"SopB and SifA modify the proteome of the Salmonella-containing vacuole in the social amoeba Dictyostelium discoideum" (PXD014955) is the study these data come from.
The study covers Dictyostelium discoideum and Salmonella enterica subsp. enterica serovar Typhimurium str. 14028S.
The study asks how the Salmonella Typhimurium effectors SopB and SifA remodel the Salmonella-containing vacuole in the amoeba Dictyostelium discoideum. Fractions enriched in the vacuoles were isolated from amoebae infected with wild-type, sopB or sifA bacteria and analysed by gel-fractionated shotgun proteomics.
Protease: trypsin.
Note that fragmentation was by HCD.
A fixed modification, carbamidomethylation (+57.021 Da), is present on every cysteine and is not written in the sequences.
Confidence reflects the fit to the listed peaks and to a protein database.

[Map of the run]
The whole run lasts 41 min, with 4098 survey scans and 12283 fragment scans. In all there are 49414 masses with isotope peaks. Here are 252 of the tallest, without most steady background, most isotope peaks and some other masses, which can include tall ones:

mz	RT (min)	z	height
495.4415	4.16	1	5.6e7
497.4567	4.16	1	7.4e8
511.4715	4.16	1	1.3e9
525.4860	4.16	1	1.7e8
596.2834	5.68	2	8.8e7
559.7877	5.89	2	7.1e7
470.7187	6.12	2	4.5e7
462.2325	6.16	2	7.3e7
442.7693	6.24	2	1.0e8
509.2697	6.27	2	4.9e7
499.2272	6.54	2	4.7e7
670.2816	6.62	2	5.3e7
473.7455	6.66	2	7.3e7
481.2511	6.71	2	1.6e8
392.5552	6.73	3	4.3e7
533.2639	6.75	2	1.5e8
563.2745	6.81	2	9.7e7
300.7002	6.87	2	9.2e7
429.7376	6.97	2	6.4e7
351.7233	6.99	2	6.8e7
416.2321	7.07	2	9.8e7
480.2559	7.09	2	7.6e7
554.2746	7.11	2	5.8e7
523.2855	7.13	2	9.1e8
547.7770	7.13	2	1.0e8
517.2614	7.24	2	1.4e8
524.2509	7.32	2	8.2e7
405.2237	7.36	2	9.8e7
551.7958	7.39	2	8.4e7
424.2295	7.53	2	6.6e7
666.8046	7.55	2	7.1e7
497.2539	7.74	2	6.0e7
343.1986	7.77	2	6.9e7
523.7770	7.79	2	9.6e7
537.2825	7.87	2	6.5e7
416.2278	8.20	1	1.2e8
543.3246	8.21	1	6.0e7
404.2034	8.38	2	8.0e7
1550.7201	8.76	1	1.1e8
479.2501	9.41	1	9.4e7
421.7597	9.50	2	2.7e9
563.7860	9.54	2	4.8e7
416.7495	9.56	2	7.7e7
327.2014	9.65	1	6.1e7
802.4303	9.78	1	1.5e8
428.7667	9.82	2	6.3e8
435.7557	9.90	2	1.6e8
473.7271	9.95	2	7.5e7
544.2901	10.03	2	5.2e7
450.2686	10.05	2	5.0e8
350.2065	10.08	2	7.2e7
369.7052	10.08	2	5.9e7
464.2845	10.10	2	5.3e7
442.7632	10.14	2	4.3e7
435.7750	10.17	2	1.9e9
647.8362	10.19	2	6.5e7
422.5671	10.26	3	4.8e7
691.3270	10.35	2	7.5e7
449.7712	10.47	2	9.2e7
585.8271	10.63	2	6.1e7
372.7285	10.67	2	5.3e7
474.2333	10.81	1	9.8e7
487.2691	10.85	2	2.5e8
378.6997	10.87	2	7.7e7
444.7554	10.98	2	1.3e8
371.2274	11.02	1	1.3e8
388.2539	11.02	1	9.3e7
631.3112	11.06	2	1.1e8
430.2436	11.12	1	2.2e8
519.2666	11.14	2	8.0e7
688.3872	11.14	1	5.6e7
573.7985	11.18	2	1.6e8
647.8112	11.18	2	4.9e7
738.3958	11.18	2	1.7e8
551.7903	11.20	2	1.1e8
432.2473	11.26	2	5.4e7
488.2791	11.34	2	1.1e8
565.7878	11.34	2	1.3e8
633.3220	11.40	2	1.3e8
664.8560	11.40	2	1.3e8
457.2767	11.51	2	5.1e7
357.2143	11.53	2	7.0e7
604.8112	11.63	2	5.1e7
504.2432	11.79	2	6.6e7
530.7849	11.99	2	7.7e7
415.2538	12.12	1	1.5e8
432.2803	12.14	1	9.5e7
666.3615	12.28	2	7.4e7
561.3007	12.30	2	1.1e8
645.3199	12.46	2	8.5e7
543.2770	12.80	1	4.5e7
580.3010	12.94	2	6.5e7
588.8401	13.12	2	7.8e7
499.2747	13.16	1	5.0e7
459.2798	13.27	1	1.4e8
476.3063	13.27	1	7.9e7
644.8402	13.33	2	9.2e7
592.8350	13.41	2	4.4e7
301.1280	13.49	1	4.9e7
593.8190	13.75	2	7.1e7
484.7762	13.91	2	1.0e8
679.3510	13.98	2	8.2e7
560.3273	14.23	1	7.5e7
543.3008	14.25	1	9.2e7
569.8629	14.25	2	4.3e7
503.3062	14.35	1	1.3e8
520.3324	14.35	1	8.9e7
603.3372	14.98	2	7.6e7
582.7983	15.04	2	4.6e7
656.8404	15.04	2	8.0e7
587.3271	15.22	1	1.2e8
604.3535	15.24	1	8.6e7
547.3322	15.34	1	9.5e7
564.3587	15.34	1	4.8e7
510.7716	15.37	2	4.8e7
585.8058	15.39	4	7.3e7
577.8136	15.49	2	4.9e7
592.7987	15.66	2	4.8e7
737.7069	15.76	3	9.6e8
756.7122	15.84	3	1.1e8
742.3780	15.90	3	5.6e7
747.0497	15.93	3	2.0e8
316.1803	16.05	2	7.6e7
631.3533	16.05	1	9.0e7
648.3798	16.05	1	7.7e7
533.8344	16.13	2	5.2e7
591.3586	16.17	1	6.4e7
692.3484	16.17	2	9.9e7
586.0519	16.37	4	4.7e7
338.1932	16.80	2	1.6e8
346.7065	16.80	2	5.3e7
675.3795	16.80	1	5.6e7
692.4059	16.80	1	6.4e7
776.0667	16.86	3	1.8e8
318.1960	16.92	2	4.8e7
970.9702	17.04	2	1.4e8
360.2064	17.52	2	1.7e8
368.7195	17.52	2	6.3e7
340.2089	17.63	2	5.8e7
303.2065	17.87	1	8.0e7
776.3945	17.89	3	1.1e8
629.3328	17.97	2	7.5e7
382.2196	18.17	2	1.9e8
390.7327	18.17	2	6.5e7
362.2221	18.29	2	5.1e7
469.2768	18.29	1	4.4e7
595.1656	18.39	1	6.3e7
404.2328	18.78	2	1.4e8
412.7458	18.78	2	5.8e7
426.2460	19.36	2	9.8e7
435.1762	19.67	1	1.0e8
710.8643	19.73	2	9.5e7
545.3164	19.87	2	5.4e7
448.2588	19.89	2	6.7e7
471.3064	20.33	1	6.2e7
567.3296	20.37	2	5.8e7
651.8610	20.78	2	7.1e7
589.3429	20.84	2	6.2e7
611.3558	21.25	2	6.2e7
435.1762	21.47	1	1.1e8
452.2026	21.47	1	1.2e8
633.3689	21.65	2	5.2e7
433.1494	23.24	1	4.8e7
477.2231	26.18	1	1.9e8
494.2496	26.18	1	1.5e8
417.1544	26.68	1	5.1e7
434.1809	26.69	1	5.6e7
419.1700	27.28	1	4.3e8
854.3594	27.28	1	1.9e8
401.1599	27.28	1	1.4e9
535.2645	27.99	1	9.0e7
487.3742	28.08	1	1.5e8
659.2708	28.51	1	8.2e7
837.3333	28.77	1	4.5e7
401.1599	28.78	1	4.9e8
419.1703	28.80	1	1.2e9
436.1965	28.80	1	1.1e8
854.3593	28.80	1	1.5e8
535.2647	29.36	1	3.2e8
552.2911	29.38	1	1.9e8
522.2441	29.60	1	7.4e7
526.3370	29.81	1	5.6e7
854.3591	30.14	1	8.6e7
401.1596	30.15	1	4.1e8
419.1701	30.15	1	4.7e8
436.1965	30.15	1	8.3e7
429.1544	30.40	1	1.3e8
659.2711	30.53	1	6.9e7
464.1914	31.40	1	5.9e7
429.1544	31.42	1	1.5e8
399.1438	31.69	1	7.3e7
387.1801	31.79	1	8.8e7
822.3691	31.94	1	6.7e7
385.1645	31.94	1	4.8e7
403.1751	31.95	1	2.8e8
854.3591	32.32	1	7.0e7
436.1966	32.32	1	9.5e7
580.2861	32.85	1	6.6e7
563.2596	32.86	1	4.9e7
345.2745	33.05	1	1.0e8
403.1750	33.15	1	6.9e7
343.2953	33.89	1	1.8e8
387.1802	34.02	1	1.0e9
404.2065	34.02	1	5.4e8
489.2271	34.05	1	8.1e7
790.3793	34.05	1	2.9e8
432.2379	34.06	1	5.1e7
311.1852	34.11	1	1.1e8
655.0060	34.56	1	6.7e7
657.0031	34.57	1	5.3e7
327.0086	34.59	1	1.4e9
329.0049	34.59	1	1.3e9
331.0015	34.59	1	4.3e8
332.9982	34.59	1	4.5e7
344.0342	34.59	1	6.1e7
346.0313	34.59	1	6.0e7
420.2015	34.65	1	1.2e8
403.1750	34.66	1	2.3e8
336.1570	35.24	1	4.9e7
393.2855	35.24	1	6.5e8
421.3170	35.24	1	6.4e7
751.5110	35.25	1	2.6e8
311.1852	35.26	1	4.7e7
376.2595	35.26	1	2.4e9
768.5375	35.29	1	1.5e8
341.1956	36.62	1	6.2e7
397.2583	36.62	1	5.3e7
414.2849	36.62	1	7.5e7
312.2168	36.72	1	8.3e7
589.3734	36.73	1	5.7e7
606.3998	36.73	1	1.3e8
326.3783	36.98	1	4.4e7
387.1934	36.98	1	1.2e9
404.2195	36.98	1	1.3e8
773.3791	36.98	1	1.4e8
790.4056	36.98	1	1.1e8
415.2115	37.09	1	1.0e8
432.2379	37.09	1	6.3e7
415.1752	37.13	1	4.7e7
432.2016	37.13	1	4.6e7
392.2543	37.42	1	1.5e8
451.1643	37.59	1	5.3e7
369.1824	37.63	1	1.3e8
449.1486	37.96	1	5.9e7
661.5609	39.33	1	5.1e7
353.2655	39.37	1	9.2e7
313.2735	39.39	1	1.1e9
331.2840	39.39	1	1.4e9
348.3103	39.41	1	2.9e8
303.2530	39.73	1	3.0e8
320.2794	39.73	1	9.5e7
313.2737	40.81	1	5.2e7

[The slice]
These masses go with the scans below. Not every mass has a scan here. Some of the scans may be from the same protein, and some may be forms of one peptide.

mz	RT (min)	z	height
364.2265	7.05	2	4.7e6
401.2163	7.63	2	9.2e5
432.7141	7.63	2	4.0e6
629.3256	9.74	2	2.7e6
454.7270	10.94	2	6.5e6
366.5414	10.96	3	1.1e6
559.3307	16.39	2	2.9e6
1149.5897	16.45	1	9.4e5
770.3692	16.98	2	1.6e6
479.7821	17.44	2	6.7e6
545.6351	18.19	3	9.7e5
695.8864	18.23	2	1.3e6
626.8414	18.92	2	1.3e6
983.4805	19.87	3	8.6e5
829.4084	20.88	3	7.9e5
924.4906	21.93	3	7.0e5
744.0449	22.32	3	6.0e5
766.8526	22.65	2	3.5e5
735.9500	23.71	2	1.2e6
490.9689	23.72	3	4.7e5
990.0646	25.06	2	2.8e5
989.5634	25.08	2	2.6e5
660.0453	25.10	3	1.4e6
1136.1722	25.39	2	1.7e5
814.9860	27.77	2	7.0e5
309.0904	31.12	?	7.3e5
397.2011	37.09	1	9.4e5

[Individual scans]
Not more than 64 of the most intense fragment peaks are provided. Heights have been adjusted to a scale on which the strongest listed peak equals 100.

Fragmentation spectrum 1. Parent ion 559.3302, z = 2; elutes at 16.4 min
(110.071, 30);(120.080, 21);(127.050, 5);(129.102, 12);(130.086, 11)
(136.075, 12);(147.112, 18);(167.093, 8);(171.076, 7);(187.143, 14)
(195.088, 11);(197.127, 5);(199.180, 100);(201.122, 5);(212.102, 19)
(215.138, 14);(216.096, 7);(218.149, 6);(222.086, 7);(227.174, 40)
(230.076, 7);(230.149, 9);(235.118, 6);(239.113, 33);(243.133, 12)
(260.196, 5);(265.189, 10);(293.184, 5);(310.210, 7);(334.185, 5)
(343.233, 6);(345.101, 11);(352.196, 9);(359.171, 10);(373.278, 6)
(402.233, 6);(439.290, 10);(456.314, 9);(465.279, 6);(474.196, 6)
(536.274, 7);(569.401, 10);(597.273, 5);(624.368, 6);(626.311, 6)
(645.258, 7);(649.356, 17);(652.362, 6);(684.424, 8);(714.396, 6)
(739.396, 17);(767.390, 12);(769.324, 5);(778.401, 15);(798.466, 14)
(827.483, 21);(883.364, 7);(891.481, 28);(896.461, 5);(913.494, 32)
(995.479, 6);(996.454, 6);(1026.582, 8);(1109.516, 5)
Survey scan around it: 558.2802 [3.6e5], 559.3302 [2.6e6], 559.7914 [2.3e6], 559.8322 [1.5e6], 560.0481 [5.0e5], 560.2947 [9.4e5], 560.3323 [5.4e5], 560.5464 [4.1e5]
Fragment ions: 199.180 -> a2, 227.174 -> b2, 891.481 -> y7, 827.483 -> y7-CH4SO, 147.112 -> y1, 649.356 -> y5, 778.401 -> y6, 129.102 -> y1-H2O, 130.086 -> y1-NH3, 536.274 -> y4, 343.233 -> y3-CH4SO, 714.396 -> y6-CH4SO, 260.196 -> y2
Best candidate: LLLEIEM(ox)IK, 99%
Protein: Probable UDP-glucose:glycoprotein glucosyltransferase A (ggtA, Q8T191)

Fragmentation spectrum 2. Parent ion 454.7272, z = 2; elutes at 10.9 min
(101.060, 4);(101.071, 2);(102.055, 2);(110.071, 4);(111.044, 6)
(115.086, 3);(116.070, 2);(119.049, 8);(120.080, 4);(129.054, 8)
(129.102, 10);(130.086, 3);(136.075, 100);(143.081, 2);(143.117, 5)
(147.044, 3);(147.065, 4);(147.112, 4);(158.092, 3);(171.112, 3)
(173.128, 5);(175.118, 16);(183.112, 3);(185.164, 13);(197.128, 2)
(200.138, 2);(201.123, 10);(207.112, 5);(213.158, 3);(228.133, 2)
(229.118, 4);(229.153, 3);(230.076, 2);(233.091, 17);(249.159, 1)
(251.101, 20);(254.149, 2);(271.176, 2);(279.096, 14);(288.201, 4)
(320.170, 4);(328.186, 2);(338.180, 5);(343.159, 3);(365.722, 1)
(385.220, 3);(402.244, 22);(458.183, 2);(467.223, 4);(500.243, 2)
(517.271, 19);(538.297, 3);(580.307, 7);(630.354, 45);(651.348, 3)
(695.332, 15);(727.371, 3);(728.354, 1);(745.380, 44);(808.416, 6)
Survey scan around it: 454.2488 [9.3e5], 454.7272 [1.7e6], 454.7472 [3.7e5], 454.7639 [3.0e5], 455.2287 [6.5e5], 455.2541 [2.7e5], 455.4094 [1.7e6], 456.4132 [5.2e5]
Fragment ions: 136.075 -> immonium Y, 630.354 -> y5, 745.380 -> y6, 402.244 -> y3, 251.101 -> a2, 517.271 -> y4, 175.118 -> y1, 279.096 -> b2, 201.123 -> int DL-CO, 229.118 -> int DL, 288.201 -> y2, 343.159 -> int LDN, 727.371 -> y6-H2O, 385.220 -> y3-NH3, 158.092 -> y1-NH3, 500.243 -> y4-NH3, 271.176 -> y2-NH3, 200.138 -> int NI-CO, 230.076 -> int DN, 458.183 -> int DLDN, 228.133 -> int NI, 728.354 -> y6-NH3
Best candidate: YDLDNIR, 99%
Protein: Probable UDP-glucose:glycoprotein glucosyltransferase A (ggtA, Q8T191)

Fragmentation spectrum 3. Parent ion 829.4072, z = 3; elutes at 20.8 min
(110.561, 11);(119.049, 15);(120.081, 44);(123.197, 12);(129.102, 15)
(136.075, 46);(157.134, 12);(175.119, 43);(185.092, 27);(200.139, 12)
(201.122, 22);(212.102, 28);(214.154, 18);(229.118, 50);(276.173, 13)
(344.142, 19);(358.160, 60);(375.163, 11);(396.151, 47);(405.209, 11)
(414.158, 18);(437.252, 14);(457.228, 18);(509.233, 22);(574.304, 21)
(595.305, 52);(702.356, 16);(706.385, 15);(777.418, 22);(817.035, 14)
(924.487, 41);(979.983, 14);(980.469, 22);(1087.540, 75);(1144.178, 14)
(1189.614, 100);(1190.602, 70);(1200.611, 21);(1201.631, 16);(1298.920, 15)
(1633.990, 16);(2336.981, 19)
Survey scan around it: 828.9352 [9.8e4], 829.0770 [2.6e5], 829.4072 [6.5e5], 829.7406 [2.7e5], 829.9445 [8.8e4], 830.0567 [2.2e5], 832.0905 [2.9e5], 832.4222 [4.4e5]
Fragment ions: 1189.614 -> y9, 595.305 -> y9^2, 396.151 -> b4-H2O, 136.075 -> immonium Y, 175.119 -> y1, 185.092 -> a2, 509.233 -> b5-H2O, 574.304 -> y4, 414.158 -> b4, 702.356 -> y5, 979.983 -> y16^2, 437.252 -> y3, 375.163 -> int PNY, 405.209 -> int YLQ
Best candidate: DPNSLANLDQDLPNYLQHYVR picked at isotope +1, 85%
Protein: Probable UDP-glucose:glycoprotein glucosyltransferase A (ggtA, Q8T191)

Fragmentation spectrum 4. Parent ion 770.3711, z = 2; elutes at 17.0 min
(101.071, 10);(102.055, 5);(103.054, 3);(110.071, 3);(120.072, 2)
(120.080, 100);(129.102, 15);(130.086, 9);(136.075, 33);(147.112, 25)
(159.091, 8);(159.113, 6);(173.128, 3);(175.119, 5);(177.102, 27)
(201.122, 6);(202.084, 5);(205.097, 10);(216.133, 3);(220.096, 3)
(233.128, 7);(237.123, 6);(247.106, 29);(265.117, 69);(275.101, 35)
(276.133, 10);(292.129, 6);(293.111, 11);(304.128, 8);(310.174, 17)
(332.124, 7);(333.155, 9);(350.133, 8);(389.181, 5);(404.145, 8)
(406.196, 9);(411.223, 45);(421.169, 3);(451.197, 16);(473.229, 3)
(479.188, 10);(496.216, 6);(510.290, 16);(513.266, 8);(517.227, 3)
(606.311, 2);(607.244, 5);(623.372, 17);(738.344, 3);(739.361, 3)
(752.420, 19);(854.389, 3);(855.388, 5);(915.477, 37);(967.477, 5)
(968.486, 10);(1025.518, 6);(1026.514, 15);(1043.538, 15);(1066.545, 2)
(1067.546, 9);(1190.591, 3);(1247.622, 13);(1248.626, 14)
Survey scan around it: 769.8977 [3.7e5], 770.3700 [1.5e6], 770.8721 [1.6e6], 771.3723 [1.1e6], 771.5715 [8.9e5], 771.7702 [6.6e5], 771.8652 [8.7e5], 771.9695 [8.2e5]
Fragment ions: 120.080 -> immonium F, 265.117 -> a2, 411.223 -> y3, 915.477 -> y7, 275.101 -> b2-H2O, 136.075 -> immonium Y, 177.102 -> int GF-CO, 147.112 -> y1, 752.420 -> y6, 310.174 -> y2, 623.372 -> y5, 510.290 -> y4, 1043.538 -> y8, 129.102 -> y1-H2O, 1026.514 -> y8-NH3, 1248.626 -> y10+i, 1247.622 -> y10, 293.111 -> b2, 101.071 -> immonium Q, 479.188 -> b4-H2O, 276.133 -> int FQ, 205.097 -> int GF, 130.086 -> y1-NH3, 333.155 -> int GFQ, 406.196 -> int YEL, 350.133 -> b3, 513.266 -> y8-H2O^2, 332.124 -> b3-H2O, 201.122 -> int VT, 1025.518 -> y8-H2O, 496.216 -> int YGFQ, 292.129 -> int QY, 607.244 -> b5-H2O, 102.055 -> a1, 421.169 -> int QYE, 173.128 -> int VT-CO, 1190.591 -> y9
Best candidate: EYGFQYELVTYK, 99%
Protein: Probable UDP-glucose:glycoprotein glucosyltransferase A (ggtA, Q8T191)

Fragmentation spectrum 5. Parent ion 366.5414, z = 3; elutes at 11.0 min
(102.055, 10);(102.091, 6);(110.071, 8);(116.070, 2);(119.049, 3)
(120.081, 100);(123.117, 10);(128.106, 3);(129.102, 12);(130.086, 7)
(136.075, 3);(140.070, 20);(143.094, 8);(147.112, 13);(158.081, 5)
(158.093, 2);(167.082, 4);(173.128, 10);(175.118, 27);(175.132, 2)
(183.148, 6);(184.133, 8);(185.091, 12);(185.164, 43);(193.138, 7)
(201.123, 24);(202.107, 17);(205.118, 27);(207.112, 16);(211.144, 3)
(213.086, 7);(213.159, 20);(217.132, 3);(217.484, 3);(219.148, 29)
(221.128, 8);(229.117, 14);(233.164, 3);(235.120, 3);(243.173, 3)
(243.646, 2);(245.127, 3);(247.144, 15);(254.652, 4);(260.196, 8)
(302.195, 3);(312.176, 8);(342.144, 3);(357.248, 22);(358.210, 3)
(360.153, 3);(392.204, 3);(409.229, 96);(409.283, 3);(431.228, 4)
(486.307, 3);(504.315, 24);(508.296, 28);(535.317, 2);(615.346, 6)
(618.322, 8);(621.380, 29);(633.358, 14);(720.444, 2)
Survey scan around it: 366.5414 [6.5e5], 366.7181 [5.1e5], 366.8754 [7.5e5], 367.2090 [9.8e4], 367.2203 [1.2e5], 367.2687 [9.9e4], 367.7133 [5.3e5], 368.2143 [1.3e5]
Fragment ions: 120.081 -> immonium F, 409.229 -> y3, 185.164 -> int VI-CO, 219.148 -> int FV-CO, 621.380 -> y5, 508.296 -> y4, 175.118 -> y1, 205.118 -> y3^2, 213.159 -> int VI, 247.144 -> int FV, 102.055 -> a1, 110.071 -> immonium H, 312.176 -> y2, 213.086 -> b2-H2O, 254.652 -> y4^2, 392.204 -> y3-NH3, 235.120 -> int PH, 360.153 -> b3-H2O, 158.093 -> y1-NH3, 720.444 -> y6
Best candidate: ETFVIVPHR, 99%
Protein: Probable UDP-glucose:glycoprotein glucosyltransferase A (ggtA, Q8T191)

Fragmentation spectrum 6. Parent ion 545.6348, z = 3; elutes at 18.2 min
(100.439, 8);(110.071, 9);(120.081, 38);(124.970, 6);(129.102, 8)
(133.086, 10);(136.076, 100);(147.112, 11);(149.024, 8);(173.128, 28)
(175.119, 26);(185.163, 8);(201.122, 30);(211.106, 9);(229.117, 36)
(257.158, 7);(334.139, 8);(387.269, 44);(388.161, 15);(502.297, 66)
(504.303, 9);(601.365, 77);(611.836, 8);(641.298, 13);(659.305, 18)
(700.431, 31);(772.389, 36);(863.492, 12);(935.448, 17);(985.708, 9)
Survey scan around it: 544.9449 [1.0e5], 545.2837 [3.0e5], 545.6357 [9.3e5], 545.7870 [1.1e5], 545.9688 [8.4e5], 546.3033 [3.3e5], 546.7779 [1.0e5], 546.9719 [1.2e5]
Fragment ions: 136.076 -> immonium Y, 601.365 -> y5, 502.297 -> y4, 387.269 -> y3, 772.389 -> b7, 229.117 -> int DL, 700.431 -> y6, 201.122 -> int IS, 173.128 -> int IS-CO, 175.119 -> y1, 659.305 -> b6, 935.448 -> b8, 388.161 -> b3, 641.298 -> b6-H2O, 863.492 -> y7, 110.071 -> immonium H, 257.158 -> y2-NH3
Best candidate: SYHISALYVVDLVR, 99%
Protein: Probable UDP-glucose:glycoprotein glucosyltransferase A (ggtA, Q8T191)

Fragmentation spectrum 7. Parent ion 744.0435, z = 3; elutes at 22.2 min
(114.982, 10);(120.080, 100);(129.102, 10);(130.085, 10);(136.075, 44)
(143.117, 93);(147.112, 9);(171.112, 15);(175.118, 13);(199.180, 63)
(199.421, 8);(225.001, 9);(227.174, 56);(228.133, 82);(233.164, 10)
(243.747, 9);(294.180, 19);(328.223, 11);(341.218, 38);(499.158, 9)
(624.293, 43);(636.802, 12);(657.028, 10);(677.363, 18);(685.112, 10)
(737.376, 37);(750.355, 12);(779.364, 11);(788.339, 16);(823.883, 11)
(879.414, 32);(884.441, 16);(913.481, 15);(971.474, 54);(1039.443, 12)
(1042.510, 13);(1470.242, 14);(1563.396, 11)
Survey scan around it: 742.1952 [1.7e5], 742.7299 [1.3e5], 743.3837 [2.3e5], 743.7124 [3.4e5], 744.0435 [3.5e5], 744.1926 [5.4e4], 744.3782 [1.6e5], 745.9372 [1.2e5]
Fragment ions: 120.080 -> immonium F, 199.180 -> a2, 227.174 -> b2, 971.474 -> y8, 136.075 -> immonium Y, 624.293 -> y5, 737.376 -> y6, 294.180 -> y2, 884.441 -> y7, 788.339 -> y14-H2O^2, 1042.510 -> y9, 328.223 -> b3, 129.102 -> y1-H2O, 130.085 -> y1-NH3, 147.112 -> y1
Best candidate: IITPPLSYDDAASFIQSDFK picked at isotope +2, 90%
Protein: Probable UDP-glucose:glycoprotein glucosyltransferase A (ggtA, Q8T191)

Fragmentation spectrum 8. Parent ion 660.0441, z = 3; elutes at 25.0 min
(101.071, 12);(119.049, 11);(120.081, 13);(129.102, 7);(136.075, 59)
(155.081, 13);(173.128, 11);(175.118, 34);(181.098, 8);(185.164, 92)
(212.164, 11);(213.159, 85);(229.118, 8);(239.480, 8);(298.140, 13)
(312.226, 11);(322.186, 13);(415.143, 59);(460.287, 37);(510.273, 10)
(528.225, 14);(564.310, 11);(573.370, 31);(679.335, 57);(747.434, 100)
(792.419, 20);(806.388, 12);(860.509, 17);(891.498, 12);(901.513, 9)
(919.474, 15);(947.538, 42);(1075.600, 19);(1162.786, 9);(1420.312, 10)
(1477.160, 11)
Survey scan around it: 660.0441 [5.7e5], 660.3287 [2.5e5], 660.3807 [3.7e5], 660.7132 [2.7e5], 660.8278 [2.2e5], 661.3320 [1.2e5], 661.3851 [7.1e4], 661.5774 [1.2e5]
Fragment ions: 747.434 -> y7, 185.164 -> a2, 213.159 -> b2, 136.075 -> immonium Y, 947.538 -> y9, 460.287 -> y4, 175.118 -> y1, 573.370 -> y5, 1075.600 -> y10, 860.509 -> y8, 101.071 -> immonium Q, 312.226 -> b3, 229.118 -> int ID
Best candidate: LVVIDSLYQSLSSLSVVR, 99%
Protein: Probable UDP-glucose:glycoprotein glucosyltransferase A (ggtA, Q8T191)

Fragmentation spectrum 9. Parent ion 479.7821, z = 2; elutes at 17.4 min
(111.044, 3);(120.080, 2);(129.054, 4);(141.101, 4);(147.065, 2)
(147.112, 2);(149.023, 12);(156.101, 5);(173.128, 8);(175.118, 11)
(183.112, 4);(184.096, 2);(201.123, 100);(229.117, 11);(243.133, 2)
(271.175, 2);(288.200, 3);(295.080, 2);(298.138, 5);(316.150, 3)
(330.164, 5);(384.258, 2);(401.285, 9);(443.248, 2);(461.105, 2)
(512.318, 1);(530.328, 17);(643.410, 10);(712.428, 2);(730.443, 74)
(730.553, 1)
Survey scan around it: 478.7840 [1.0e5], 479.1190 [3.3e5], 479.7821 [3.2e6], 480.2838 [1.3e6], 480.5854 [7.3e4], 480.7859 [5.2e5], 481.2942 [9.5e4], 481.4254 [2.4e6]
Fragment ions: 201.123 -> a2, 730.443 -> y6, 530.328 -> y4, 229.117 -> b2, 175.118 -> y1, 643.410 -> y5, 401.285 -> y3, 330.164 -> int SLE, 298.138 -> b3-H2O, 316.150 -> b3, 288.200 -> y2, 712.428 -> y6-H2O, 443.248 -> int ISLE, 271.175 -> y2-NH3, 243.133 -> int LE, 384.258 -> y3-NH3, 512.318 -> y4-H2O
Best candidate: DISLELLR, 99%
Protein: Probable UDP-glucose:glycoprotein glucosyltransferase A (ggtA, Q8T191)

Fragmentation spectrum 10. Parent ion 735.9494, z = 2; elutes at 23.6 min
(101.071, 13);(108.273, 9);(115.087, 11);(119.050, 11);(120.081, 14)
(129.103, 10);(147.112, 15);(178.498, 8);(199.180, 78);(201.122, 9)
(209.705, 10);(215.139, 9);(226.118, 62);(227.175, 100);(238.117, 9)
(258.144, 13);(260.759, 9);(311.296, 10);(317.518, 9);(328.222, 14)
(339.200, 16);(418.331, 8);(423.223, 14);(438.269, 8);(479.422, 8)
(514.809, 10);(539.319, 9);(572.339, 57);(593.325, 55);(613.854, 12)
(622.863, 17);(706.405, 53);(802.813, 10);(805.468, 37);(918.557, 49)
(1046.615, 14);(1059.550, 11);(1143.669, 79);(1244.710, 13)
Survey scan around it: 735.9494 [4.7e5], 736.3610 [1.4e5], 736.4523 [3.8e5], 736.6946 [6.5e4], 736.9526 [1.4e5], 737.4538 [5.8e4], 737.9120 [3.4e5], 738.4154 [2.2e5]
Fragment ions: 227.175 -> b2, 1143.669 -> y10, 199.180 -> a2, 226.118 -> int PQ, 572.339 -> y10^2, 593.325 -> y5, 706.405 -> y6, 918.557 -> y8, 805.468 -> y7, 622.863 -> y11^2, 339.200 -> int PQL, 147.112 -> y1, 120.081 -> immonium F, 328.222 -> b3, 423.223 -> y3, 1046.615 -> y9, 1244.710 -> y11, 101.071 -> immonium Q, 258.144 -> y2-H2O, 613.854 -> y11-H2O^2, 514.809 -> y9-H2O^2, 129.103 -> y1-H2O, 215.139 -> int LT, 438.269 -> int PQLV
Best candidate: ILTPQLVIGLFEK, 99%
Protein: Probable UDP-glucose:glycoprotein glucosyltransferase A (ggtA, Q8T191)

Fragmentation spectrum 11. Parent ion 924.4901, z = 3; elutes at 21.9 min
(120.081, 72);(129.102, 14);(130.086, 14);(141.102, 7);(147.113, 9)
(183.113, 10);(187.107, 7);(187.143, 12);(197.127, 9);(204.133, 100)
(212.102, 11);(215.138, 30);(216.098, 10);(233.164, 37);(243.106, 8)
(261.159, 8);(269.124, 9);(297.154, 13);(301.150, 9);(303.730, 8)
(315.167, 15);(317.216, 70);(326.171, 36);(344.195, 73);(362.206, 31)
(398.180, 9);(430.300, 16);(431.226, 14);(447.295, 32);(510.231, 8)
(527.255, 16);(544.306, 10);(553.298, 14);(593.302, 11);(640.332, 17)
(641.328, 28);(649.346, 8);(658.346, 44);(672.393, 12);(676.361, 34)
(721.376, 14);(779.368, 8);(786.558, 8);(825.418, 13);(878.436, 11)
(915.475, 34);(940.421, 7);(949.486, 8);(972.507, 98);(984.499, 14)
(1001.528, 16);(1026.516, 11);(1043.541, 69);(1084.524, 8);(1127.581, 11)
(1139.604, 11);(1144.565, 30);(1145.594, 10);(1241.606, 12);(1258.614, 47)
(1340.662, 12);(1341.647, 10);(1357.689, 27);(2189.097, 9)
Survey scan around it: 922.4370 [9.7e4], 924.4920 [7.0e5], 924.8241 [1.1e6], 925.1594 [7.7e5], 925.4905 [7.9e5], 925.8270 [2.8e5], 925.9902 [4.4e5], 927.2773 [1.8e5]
Fragment ions: 204.133 -> y2, 972.507 -> y9, 344.195 -> b3-H2O, 120.081 -> immonium F, 317.216 -> y3, 1043.541 -> y10, 1258.614 -> y12, 658.346 -> b6-H2O, 233.164 -> int FI-CO, 326.171 -> int PID, 676.361 -> b6, 915.475 -> y8, 362.206 -> b3, 215.138 -> b2, 1357.689 -> y13, 1001.528 -> b9, 430.300 -> y4, 315.167 -> int ISN, 553.298 -> int PIDIN, 129.102 -> y1-H2O, 984.499 -> b9-NH3, 130.086 -> y1-NH3, 297.154 -> int ISN-H2O, 672.393 -> y6, 1241.606 -> y12-NH3, 1340.662 -> y13-NH3, 187.143 -> a2, 212.102 -> int NP, 1026.516 -> y10-NH3, 1127.581 -> y11-NH3, 544.306 -> b5-H2O, 216.098 -> int NT, 197.127 -> b2-H2O, 301.150 -> int NSV, 147.113 -> y1, 243.106 -> int NQ, 261.159 -> int FI, 187.107 -> y2-NH3
Best candidate: LTFISNPIDINSVVNTAGNENQILGK, 99%
Protein: Probable UDP-glucose:glycoprotein glucosyltransferase A (ggtA, Q8T191)

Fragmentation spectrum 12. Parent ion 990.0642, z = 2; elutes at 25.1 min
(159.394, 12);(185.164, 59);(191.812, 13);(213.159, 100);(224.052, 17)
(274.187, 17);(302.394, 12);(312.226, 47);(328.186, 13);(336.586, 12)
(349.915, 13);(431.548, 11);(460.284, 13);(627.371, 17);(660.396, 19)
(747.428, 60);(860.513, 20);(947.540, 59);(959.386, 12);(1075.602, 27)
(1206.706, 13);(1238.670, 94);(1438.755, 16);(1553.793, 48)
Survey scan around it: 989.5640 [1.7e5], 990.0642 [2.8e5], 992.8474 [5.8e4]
Fragment ions: 213.159 -> b2, 1238.670 -> y11, 747.428 -> y7, 947.540 -> y9, 185.164 -> a2, 1553.793 -> y14, 312.226 -> b3, 1075.602 -> y10, 860.513 -> y8, 660.396 -> y6, 627.371 -> b6, 274.187 -> y2, 1438.755 -> y13, 328.186 -> int VID, 460.284 -> y4
Best candidate: LVVIDSLYQSLSSLSVVR picked at isotope +1, 99%
Protein: Probable UDP-glucose:glycoprotein glucosyltransferase A (ggtA, Q8T191)

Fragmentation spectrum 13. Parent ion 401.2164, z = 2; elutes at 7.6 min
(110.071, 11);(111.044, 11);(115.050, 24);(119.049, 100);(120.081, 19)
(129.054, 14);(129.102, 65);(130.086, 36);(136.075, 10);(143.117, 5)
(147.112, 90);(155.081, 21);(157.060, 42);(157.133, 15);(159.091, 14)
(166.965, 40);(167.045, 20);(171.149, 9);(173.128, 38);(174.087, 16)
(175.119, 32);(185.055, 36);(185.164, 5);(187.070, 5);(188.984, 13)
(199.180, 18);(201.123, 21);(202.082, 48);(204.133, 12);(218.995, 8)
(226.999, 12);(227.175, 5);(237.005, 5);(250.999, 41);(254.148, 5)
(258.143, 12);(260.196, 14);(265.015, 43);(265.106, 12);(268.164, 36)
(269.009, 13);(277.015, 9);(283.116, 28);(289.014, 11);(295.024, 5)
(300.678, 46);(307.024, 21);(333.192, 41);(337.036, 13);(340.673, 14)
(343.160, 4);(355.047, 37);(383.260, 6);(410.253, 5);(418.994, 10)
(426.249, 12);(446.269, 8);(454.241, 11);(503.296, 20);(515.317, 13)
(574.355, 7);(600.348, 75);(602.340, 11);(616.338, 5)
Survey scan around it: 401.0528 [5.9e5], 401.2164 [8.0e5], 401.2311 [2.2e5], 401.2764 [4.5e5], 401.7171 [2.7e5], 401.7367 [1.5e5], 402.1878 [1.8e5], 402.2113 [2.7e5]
Fragment ions: 147.112 -> y1, 600.348 -> y5, 129.102 -> y1-H2O, 202.082 -> b2, 300.678 -> y5^2, 333.192 -> y2, 130.086 -> y1-NH3, 268.164 -> int PGI, 185.055 -> b2-NH3, 503.296 -> y4, 174.087 -> a2, 159.091 -> immonium W, 454.241 -> int PGIW
Best candidate: SNPGIWK, 80%
Protein: Probable UDP-glucose:glycoprotein glucosyltransferase A (ggtA, Q8T191), if the peptide is right

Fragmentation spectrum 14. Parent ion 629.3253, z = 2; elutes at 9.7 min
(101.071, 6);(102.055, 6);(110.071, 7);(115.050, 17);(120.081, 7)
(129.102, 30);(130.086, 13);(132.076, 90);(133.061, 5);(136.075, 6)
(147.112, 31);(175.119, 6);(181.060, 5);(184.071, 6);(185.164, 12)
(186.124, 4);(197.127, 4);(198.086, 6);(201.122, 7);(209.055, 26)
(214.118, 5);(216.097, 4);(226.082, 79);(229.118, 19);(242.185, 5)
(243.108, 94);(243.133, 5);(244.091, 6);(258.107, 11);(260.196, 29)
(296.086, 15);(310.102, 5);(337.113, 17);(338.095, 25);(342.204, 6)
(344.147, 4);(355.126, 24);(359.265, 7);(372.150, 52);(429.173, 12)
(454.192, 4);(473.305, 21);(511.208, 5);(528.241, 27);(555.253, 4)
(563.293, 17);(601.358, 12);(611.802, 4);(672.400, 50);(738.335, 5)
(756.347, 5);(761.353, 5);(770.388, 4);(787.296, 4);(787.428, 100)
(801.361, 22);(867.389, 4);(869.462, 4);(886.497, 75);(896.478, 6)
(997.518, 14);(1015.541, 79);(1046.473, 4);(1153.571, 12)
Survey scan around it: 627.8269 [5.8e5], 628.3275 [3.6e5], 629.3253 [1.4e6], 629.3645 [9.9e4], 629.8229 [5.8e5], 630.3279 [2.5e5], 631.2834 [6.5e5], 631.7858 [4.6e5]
Fragment ions: 787.428 -> y7, 243.108 -> b2, 1015.541 -> y9, 226.082 -> b2-NH3, 886.497 -> y8, 372.150 -> b3, 672.400 -> y6, 147.112 -> y1, 129.102 -> y1-H2O, 260.196 -> y2, 355.126 -> b3-NH3, 473.305 -> y4, 229.118 -> int EV, 563.293 -> y10-H2O^2, 997.518 -> y9-H2O, 130.086 -> y1-NH3, 601.358 -> y5, 429.173 -> int DAQN, 258.107 -> int QE, 201.122 -> int EV-CO, 359.265 -> y3, 101.071 -> immonium Q, 102.055 -> immonium E, 242.185 -> y2-H2O, 214.118 -> int NV, 869.462 -> y8-NH3, 454.192 -> b4-NH3, 186.124 -> int NV-CO
Best candidate: NQEVDAQNVLK, 99%
Protein: Probable UDP-glucose:glycoprotein glucosyltransferase A (ggtA, Q8T191)

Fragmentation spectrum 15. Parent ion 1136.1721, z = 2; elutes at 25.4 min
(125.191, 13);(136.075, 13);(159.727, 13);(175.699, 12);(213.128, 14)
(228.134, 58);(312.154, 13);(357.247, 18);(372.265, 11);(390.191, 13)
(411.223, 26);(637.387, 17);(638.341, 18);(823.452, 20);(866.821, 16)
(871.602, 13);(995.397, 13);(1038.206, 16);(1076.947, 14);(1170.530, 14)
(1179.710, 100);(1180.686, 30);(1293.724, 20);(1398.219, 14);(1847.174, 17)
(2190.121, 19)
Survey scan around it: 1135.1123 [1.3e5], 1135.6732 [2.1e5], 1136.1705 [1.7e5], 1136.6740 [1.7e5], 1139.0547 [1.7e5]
Fragment ions: 1179.710 -> y11, 228.134 -> b2, 411.223 -> int PVDV, 1293.724 -> y12, 357.247 -> y3, 312.154 -> int PVD
Best candidate: LNIPVDVILNPPVSLSELPLK picked at isotope +1, 60%
Protein: Probable UDP-glucose:glycoprotein glucosyltransferase A (ggtA, Q8T191), if the peptide is right

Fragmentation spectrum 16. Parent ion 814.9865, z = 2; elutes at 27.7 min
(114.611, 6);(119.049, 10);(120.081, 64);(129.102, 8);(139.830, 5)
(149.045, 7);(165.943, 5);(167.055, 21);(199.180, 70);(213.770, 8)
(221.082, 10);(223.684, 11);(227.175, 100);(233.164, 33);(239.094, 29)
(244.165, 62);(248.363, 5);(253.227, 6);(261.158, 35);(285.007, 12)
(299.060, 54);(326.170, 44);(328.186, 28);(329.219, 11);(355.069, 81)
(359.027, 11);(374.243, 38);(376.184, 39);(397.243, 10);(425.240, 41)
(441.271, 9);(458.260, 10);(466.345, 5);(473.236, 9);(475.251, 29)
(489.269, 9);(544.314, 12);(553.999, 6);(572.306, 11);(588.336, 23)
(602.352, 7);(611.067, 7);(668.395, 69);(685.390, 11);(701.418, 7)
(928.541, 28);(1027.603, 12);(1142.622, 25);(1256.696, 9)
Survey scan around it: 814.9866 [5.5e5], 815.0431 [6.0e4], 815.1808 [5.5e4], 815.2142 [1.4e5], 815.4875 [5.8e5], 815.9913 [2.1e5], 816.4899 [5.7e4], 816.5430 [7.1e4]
Fragment ions: 227.175 -> b2, 199.180 -> a2, 668.395 -> y6, 120.081 -> immonium F, 244.165 -> y2, 326.170 -> int PLD, 425.240 -> int PLDV, 376.184 -> int FLD, 374.243 -> b3, 261.158 -> int LF, 233.164 -> int LF-CO, 475.251 -> int FLDV, 928.541 -> y8, 328.186 -> int LDV, 1027.603 -> y9, 458.260 -> y4, 489.269 -> int LFLD, 441.271 -> int LDVL, 473.236 -> int FPLD, 129.102 -> y1-H2O, 701.418 -> b6, 602.352 -> b5
Best candidate: ILFLDVLFPLDVPK, 99%
Protein: Probable UDP-glucose:glycoprotein glucosyltransferase A (ggtA, Q8T191)

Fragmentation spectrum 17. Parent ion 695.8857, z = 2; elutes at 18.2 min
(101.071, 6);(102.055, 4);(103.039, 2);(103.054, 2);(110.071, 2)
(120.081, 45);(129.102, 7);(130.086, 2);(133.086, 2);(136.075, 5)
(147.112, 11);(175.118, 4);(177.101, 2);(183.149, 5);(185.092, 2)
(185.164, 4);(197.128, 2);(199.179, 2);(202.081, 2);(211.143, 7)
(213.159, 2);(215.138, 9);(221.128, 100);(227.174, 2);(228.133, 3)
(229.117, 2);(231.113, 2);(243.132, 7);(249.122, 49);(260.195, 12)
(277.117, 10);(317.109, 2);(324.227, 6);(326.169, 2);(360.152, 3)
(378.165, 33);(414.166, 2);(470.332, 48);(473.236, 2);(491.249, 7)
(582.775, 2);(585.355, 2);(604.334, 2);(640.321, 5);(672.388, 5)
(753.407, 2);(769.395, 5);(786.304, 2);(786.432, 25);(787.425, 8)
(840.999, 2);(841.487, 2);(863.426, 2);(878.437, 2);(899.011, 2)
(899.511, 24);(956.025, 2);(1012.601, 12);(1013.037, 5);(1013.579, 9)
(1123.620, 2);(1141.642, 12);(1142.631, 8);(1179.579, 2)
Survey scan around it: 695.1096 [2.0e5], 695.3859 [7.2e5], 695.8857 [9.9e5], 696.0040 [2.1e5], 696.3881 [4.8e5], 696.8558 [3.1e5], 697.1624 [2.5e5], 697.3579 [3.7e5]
Fragment ions: 221.128 -> a2, 249.122 -> b2, 470.332 -> y4, 120.081 -> immonium F, 378.165 -> b3, 786.432 -> y7, 899.511 -> y8, 260.195 -> y2, 1141.642 -> y10, 1012.601 -> y9, 147.112 -> y1, 277.117 -> int FE, 215.138 -> int EL-CO, 491.249 -> b4, 243.132 -> int EL, 211.143 -> int PI, 129.102 -> y1-H2O, 324.227 -> int PIL, 183.149 -> int PI-CO, 672.388 -> y6, 102.055 -> immonium E, 228.133 -> int LN, 360.152 -> b3-H2O, 199.179 -> int LL-CO, 326.169 -> int DPI, 231.113 -> b2-H2O, 202.081 -> int NS, 130.086 -> y1-NH3, 473.236 -> b4-H2O, 227.174 -> int LL, 585.355 -> y5, 317.109 -> int NSD, 604.334 -> b5
Best candidate: TFELLNSDPILK picked at isotope +1, 99%
Protein: Probable UDP-glucose:glycoprotein glucosyltransferase A (ggtA, Q8T191)

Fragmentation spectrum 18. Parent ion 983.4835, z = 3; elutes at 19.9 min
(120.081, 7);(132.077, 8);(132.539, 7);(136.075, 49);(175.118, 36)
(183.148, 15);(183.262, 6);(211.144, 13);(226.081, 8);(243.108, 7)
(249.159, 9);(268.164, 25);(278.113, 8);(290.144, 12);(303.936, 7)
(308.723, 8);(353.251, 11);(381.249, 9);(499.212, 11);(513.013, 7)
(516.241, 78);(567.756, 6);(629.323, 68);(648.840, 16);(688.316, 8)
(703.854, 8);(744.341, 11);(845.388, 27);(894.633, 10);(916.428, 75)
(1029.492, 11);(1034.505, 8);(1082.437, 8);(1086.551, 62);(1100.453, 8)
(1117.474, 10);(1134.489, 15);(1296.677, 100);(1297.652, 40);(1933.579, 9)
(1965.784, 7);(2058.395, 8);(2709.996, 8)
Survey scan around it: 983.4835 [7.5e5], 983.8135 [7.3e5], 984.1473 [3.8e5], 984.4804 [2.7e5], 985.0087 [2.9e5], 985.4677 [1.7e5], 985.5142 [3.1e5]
Fragment ions: 1296.677 -> y12, 516.241 -> y4, 916.428 -> y8, 629.323 -> y5, 1086.551 -> y10, 136.075 -> immonium Y, 175.118 -> y1, 845.388 -> y7, 268.164 -> int PLG, 648.840 -> y12^2, 1134.489 -> b10, 183.148 -> int PL-CO, 211.144 -> int PL, 290.144 -> y2, 499.212 -> y4-NH3, 744.341 -> y6, 1117.474 -> b10-NH3, 381.249 -> int PLGI, 278.113 -> int YN, 703.854 -> y13-H2O^2, 120.081 -> immonium F, 243.108 -> int NQ
Best candidate: LSSEFNNENVLYNQPLGIATDIPEDR, 90%
Protein: Probable UDP-glucose:glycoprotein glucosyltransferase A (ggtA, Q8T191)

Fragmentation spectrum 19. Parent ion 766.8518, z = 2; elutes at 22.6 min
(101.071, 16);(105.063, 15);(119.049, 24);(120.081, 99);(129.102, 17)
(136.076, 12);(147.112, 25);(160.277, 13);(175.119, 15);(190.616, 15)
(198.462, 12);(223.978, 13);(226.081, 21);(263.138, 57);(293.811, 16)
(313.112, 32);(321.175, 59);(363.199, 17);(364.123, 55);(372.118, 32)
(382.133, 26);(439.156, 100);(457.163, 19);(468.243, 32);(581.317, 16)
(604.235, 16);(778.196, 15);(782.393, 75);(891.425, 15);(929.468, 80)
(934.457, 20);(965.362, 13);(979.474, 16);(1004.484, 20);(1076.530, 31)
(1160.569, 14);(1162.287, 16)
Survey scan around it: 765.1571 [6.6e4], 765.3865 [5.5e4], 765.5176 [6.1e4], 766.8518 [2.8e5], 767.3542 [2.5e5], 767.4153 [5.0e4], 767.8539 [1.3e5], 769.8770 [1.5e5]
Fragment ions: 439.156 -> b5-H2O, 120.081 -> immonium F, 929.468 -> y8, 782.393 -> y7, 321.175 -> y3, 313.112 -> b3, 468.243 -> y4, 1076.530 -> y9, 382.133 -> b4-H2O, 147.112 -> y1, 226.081 -> b2, 457.163 -> b5, 129.102 -> y1-H2O, 604.235 -> b6, 581.317 -> y5, 101.071 -> immonium Q
Best candidate: (pyro)-QNSSGFFSNLFSSK, 99%
Protein: Probable UDP-glucose:glycoprotein glucosyltransferase A (ggtA, Q8T191)

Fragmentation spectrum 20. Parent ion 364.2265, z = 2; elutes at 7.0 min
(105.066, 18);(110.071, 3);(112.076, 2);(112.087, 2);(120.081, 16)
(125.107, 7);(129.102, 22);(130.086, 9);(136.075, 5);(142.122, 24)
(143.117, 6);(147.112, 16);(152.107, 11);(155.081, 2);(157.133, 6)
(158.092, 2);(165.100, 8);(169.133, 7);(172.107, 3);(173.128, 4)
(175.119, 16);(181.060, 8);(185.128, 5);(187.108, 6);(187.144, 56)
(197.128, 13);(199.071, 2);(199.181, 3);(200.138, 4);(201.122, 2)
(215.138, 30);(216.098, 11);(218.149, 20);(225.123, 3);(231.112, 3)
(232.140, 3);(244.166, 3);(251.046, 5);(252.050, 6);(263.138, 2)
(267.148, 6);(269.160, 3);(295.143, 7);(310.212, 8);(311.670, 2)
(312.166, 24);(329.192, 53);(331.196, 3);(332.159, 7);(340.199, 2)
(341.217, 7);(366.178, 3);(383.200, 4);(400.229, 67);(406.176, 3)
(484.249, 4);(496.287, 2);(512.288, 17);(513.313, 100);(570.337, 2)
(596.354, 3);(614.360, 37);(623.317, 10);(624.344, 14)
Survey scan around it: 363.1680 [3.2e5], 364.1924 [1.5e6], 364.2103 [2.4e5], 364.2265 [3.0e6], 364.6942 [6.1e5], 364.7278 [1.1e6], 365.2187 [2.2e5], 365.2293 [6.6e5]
Fragment ions: 513.313 -> y5, 400.229 -> y4, 187.144 -> a2, 329.192 -> y3, 614.360 -> y6, 215.138 -> b2, 312.166 -> y3-NH3, 175.119 -> y1, 197.128 -> b2-H2O, 310.212 -> b3-H2O, 157.133 -> int IA-CO, 185.128 -> int IA, 383.200 -> y4-NH3, 596.354 -> y6-H2O, 232.140 -> y2, 155.081 -> int PG, 496.287 -> y5-NH3, 158.092 -> y1-NH3, 112.087 -> immonium R-NH3
Best candidate: LTIAPGR, 99%
Protein: Probable UDP-glucose:glycoprotein glucosyltransferase A (ggtA, Q8T191)

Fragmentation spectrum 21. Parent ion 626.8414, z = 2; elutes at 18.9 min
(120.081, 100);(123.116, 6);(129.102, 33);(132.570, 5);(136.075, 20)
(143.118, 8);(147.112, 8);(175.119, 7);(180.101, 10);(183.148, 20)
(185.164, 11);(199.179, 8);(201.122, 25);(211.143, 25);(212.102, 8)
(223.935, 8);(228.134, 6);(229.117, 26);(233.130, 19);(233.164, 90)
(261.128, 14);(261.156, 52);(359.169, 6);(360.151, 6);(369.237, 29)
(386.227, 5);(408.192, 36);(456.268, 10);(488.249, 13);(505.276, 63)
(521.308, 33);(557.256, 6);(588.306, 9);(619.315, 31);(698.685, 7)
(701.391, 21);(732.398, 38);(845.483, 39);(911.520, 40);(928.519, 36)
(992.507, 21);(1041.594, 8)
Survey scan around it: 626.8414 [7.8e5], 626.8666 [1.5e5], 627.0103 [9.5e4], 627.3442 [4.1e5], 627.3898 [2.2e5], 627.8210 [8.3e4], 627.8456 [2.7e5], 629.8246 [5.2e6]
Fragment ions: 120.081 -> immonium F, 233.164 -> a2, 505.276 -> y4, 261.156 -> b2, 845.483 -> y7, 732.398 -> y6, 928.519 -> y8-CH4SO, 408.192 -> b3, 129.102 -> y1-H2O, 619.315 -> y5, 992.507 -> y8, 488.249 -> y4-NH3, 212.102 -> int NP, 147.112 -> y1, 359.169 -> int NPF, 228.134 -> int IN
Best candidate: FLM(ox)IINPFNK, 98%
Protein: Probable UDP-glucose:glycoprotein glucosyltransferase A (ggtA, Q8T191)

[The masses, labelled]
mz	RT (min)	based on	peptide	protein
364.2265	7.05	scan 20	LTIAPGR	ggtA
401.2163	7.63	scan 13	SNPGIWK (uncertain)	ggtA, if the peptide is right
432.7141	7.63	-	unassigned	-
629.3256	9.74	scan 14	NQEVDAQNVLK	ggtA
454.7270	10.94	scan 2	YDLDNIR	ggtA
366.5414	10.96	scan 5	ETFVIVPHR	ggtA
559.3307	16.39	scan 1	LLLEIEM(ox)IK	ggtA
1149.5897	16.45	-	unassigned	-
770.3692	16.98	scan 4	EYGFQYELVTYK	ggtA
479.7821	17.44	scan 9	DISLELLR	ggtA
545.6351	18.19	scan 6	SYHISALYVVDLVR	ggtA
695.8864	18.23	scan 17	TFELLNSDPILK picked at isotope +1	ggtA
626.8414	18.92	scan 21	FLM(ox)IINPFNK	ggtA
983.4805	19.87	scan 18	LSSEFNNENVLYNQPLGIATDIPEDR	ggtA
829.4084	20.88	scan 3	DPNSLANLDQDLPNYLQHYVR picked at isotope +1	ggtA
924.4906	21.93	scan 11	LTFISNPIDINSVVNTAGNENQILGK	ggtA
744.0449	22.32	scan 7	IITPPLSYDDAASFIQSDFK picked at isotope +2	ggtA
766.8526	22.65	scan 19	(pyro)-QNSSGFFSNLFSSK	ggtA
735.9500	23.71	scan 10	ILTPQLVIGLFEK	ggtA
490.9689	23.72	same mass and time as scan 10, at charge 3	ILTPQLVIGLFEK	ggtA
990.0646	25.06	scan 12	LVVIDSLYQSLSSLSVVR picked at isotope +1	ggtA
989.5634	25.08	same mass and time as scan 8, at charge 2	LVVIDSLYQSLSSLSVVR	ggtA
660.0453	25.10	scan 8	LVVIDSLYQSLSSLSVVR	ggtA
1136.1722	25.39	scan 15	LNIPVDVILNPPVSLSELPLK picked at isotope +1 (uncertain)	ggtA, if the peptide is right
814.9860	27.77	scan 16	ILFLDVLFPLDVPK	ggtA
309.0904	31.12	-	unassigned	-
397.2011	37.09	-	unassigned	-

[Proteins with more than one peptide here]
- Scans 1, 2, 3, 4, 5, 6, 7, 8, 9, 10, 11, 12, 14, 16, 17, 18, 19, 20 and 21: 18 peptides of Probable UDP-glucose:glycoprotein glucosyltransferase A (ggtA, Q8T191). These scans cover residues 788-798, 830-837, 849-874, 885-897, 965-993, 997-1008, 1078-1087, 1132-1157, 1178-1184, 1258-1264, 1281-1307, 1337-1350, 1422-1433, 1453-1466, 1524-1537 and 1557-1577 of its 1681 residues. Scans 13 and 15 may belong here too.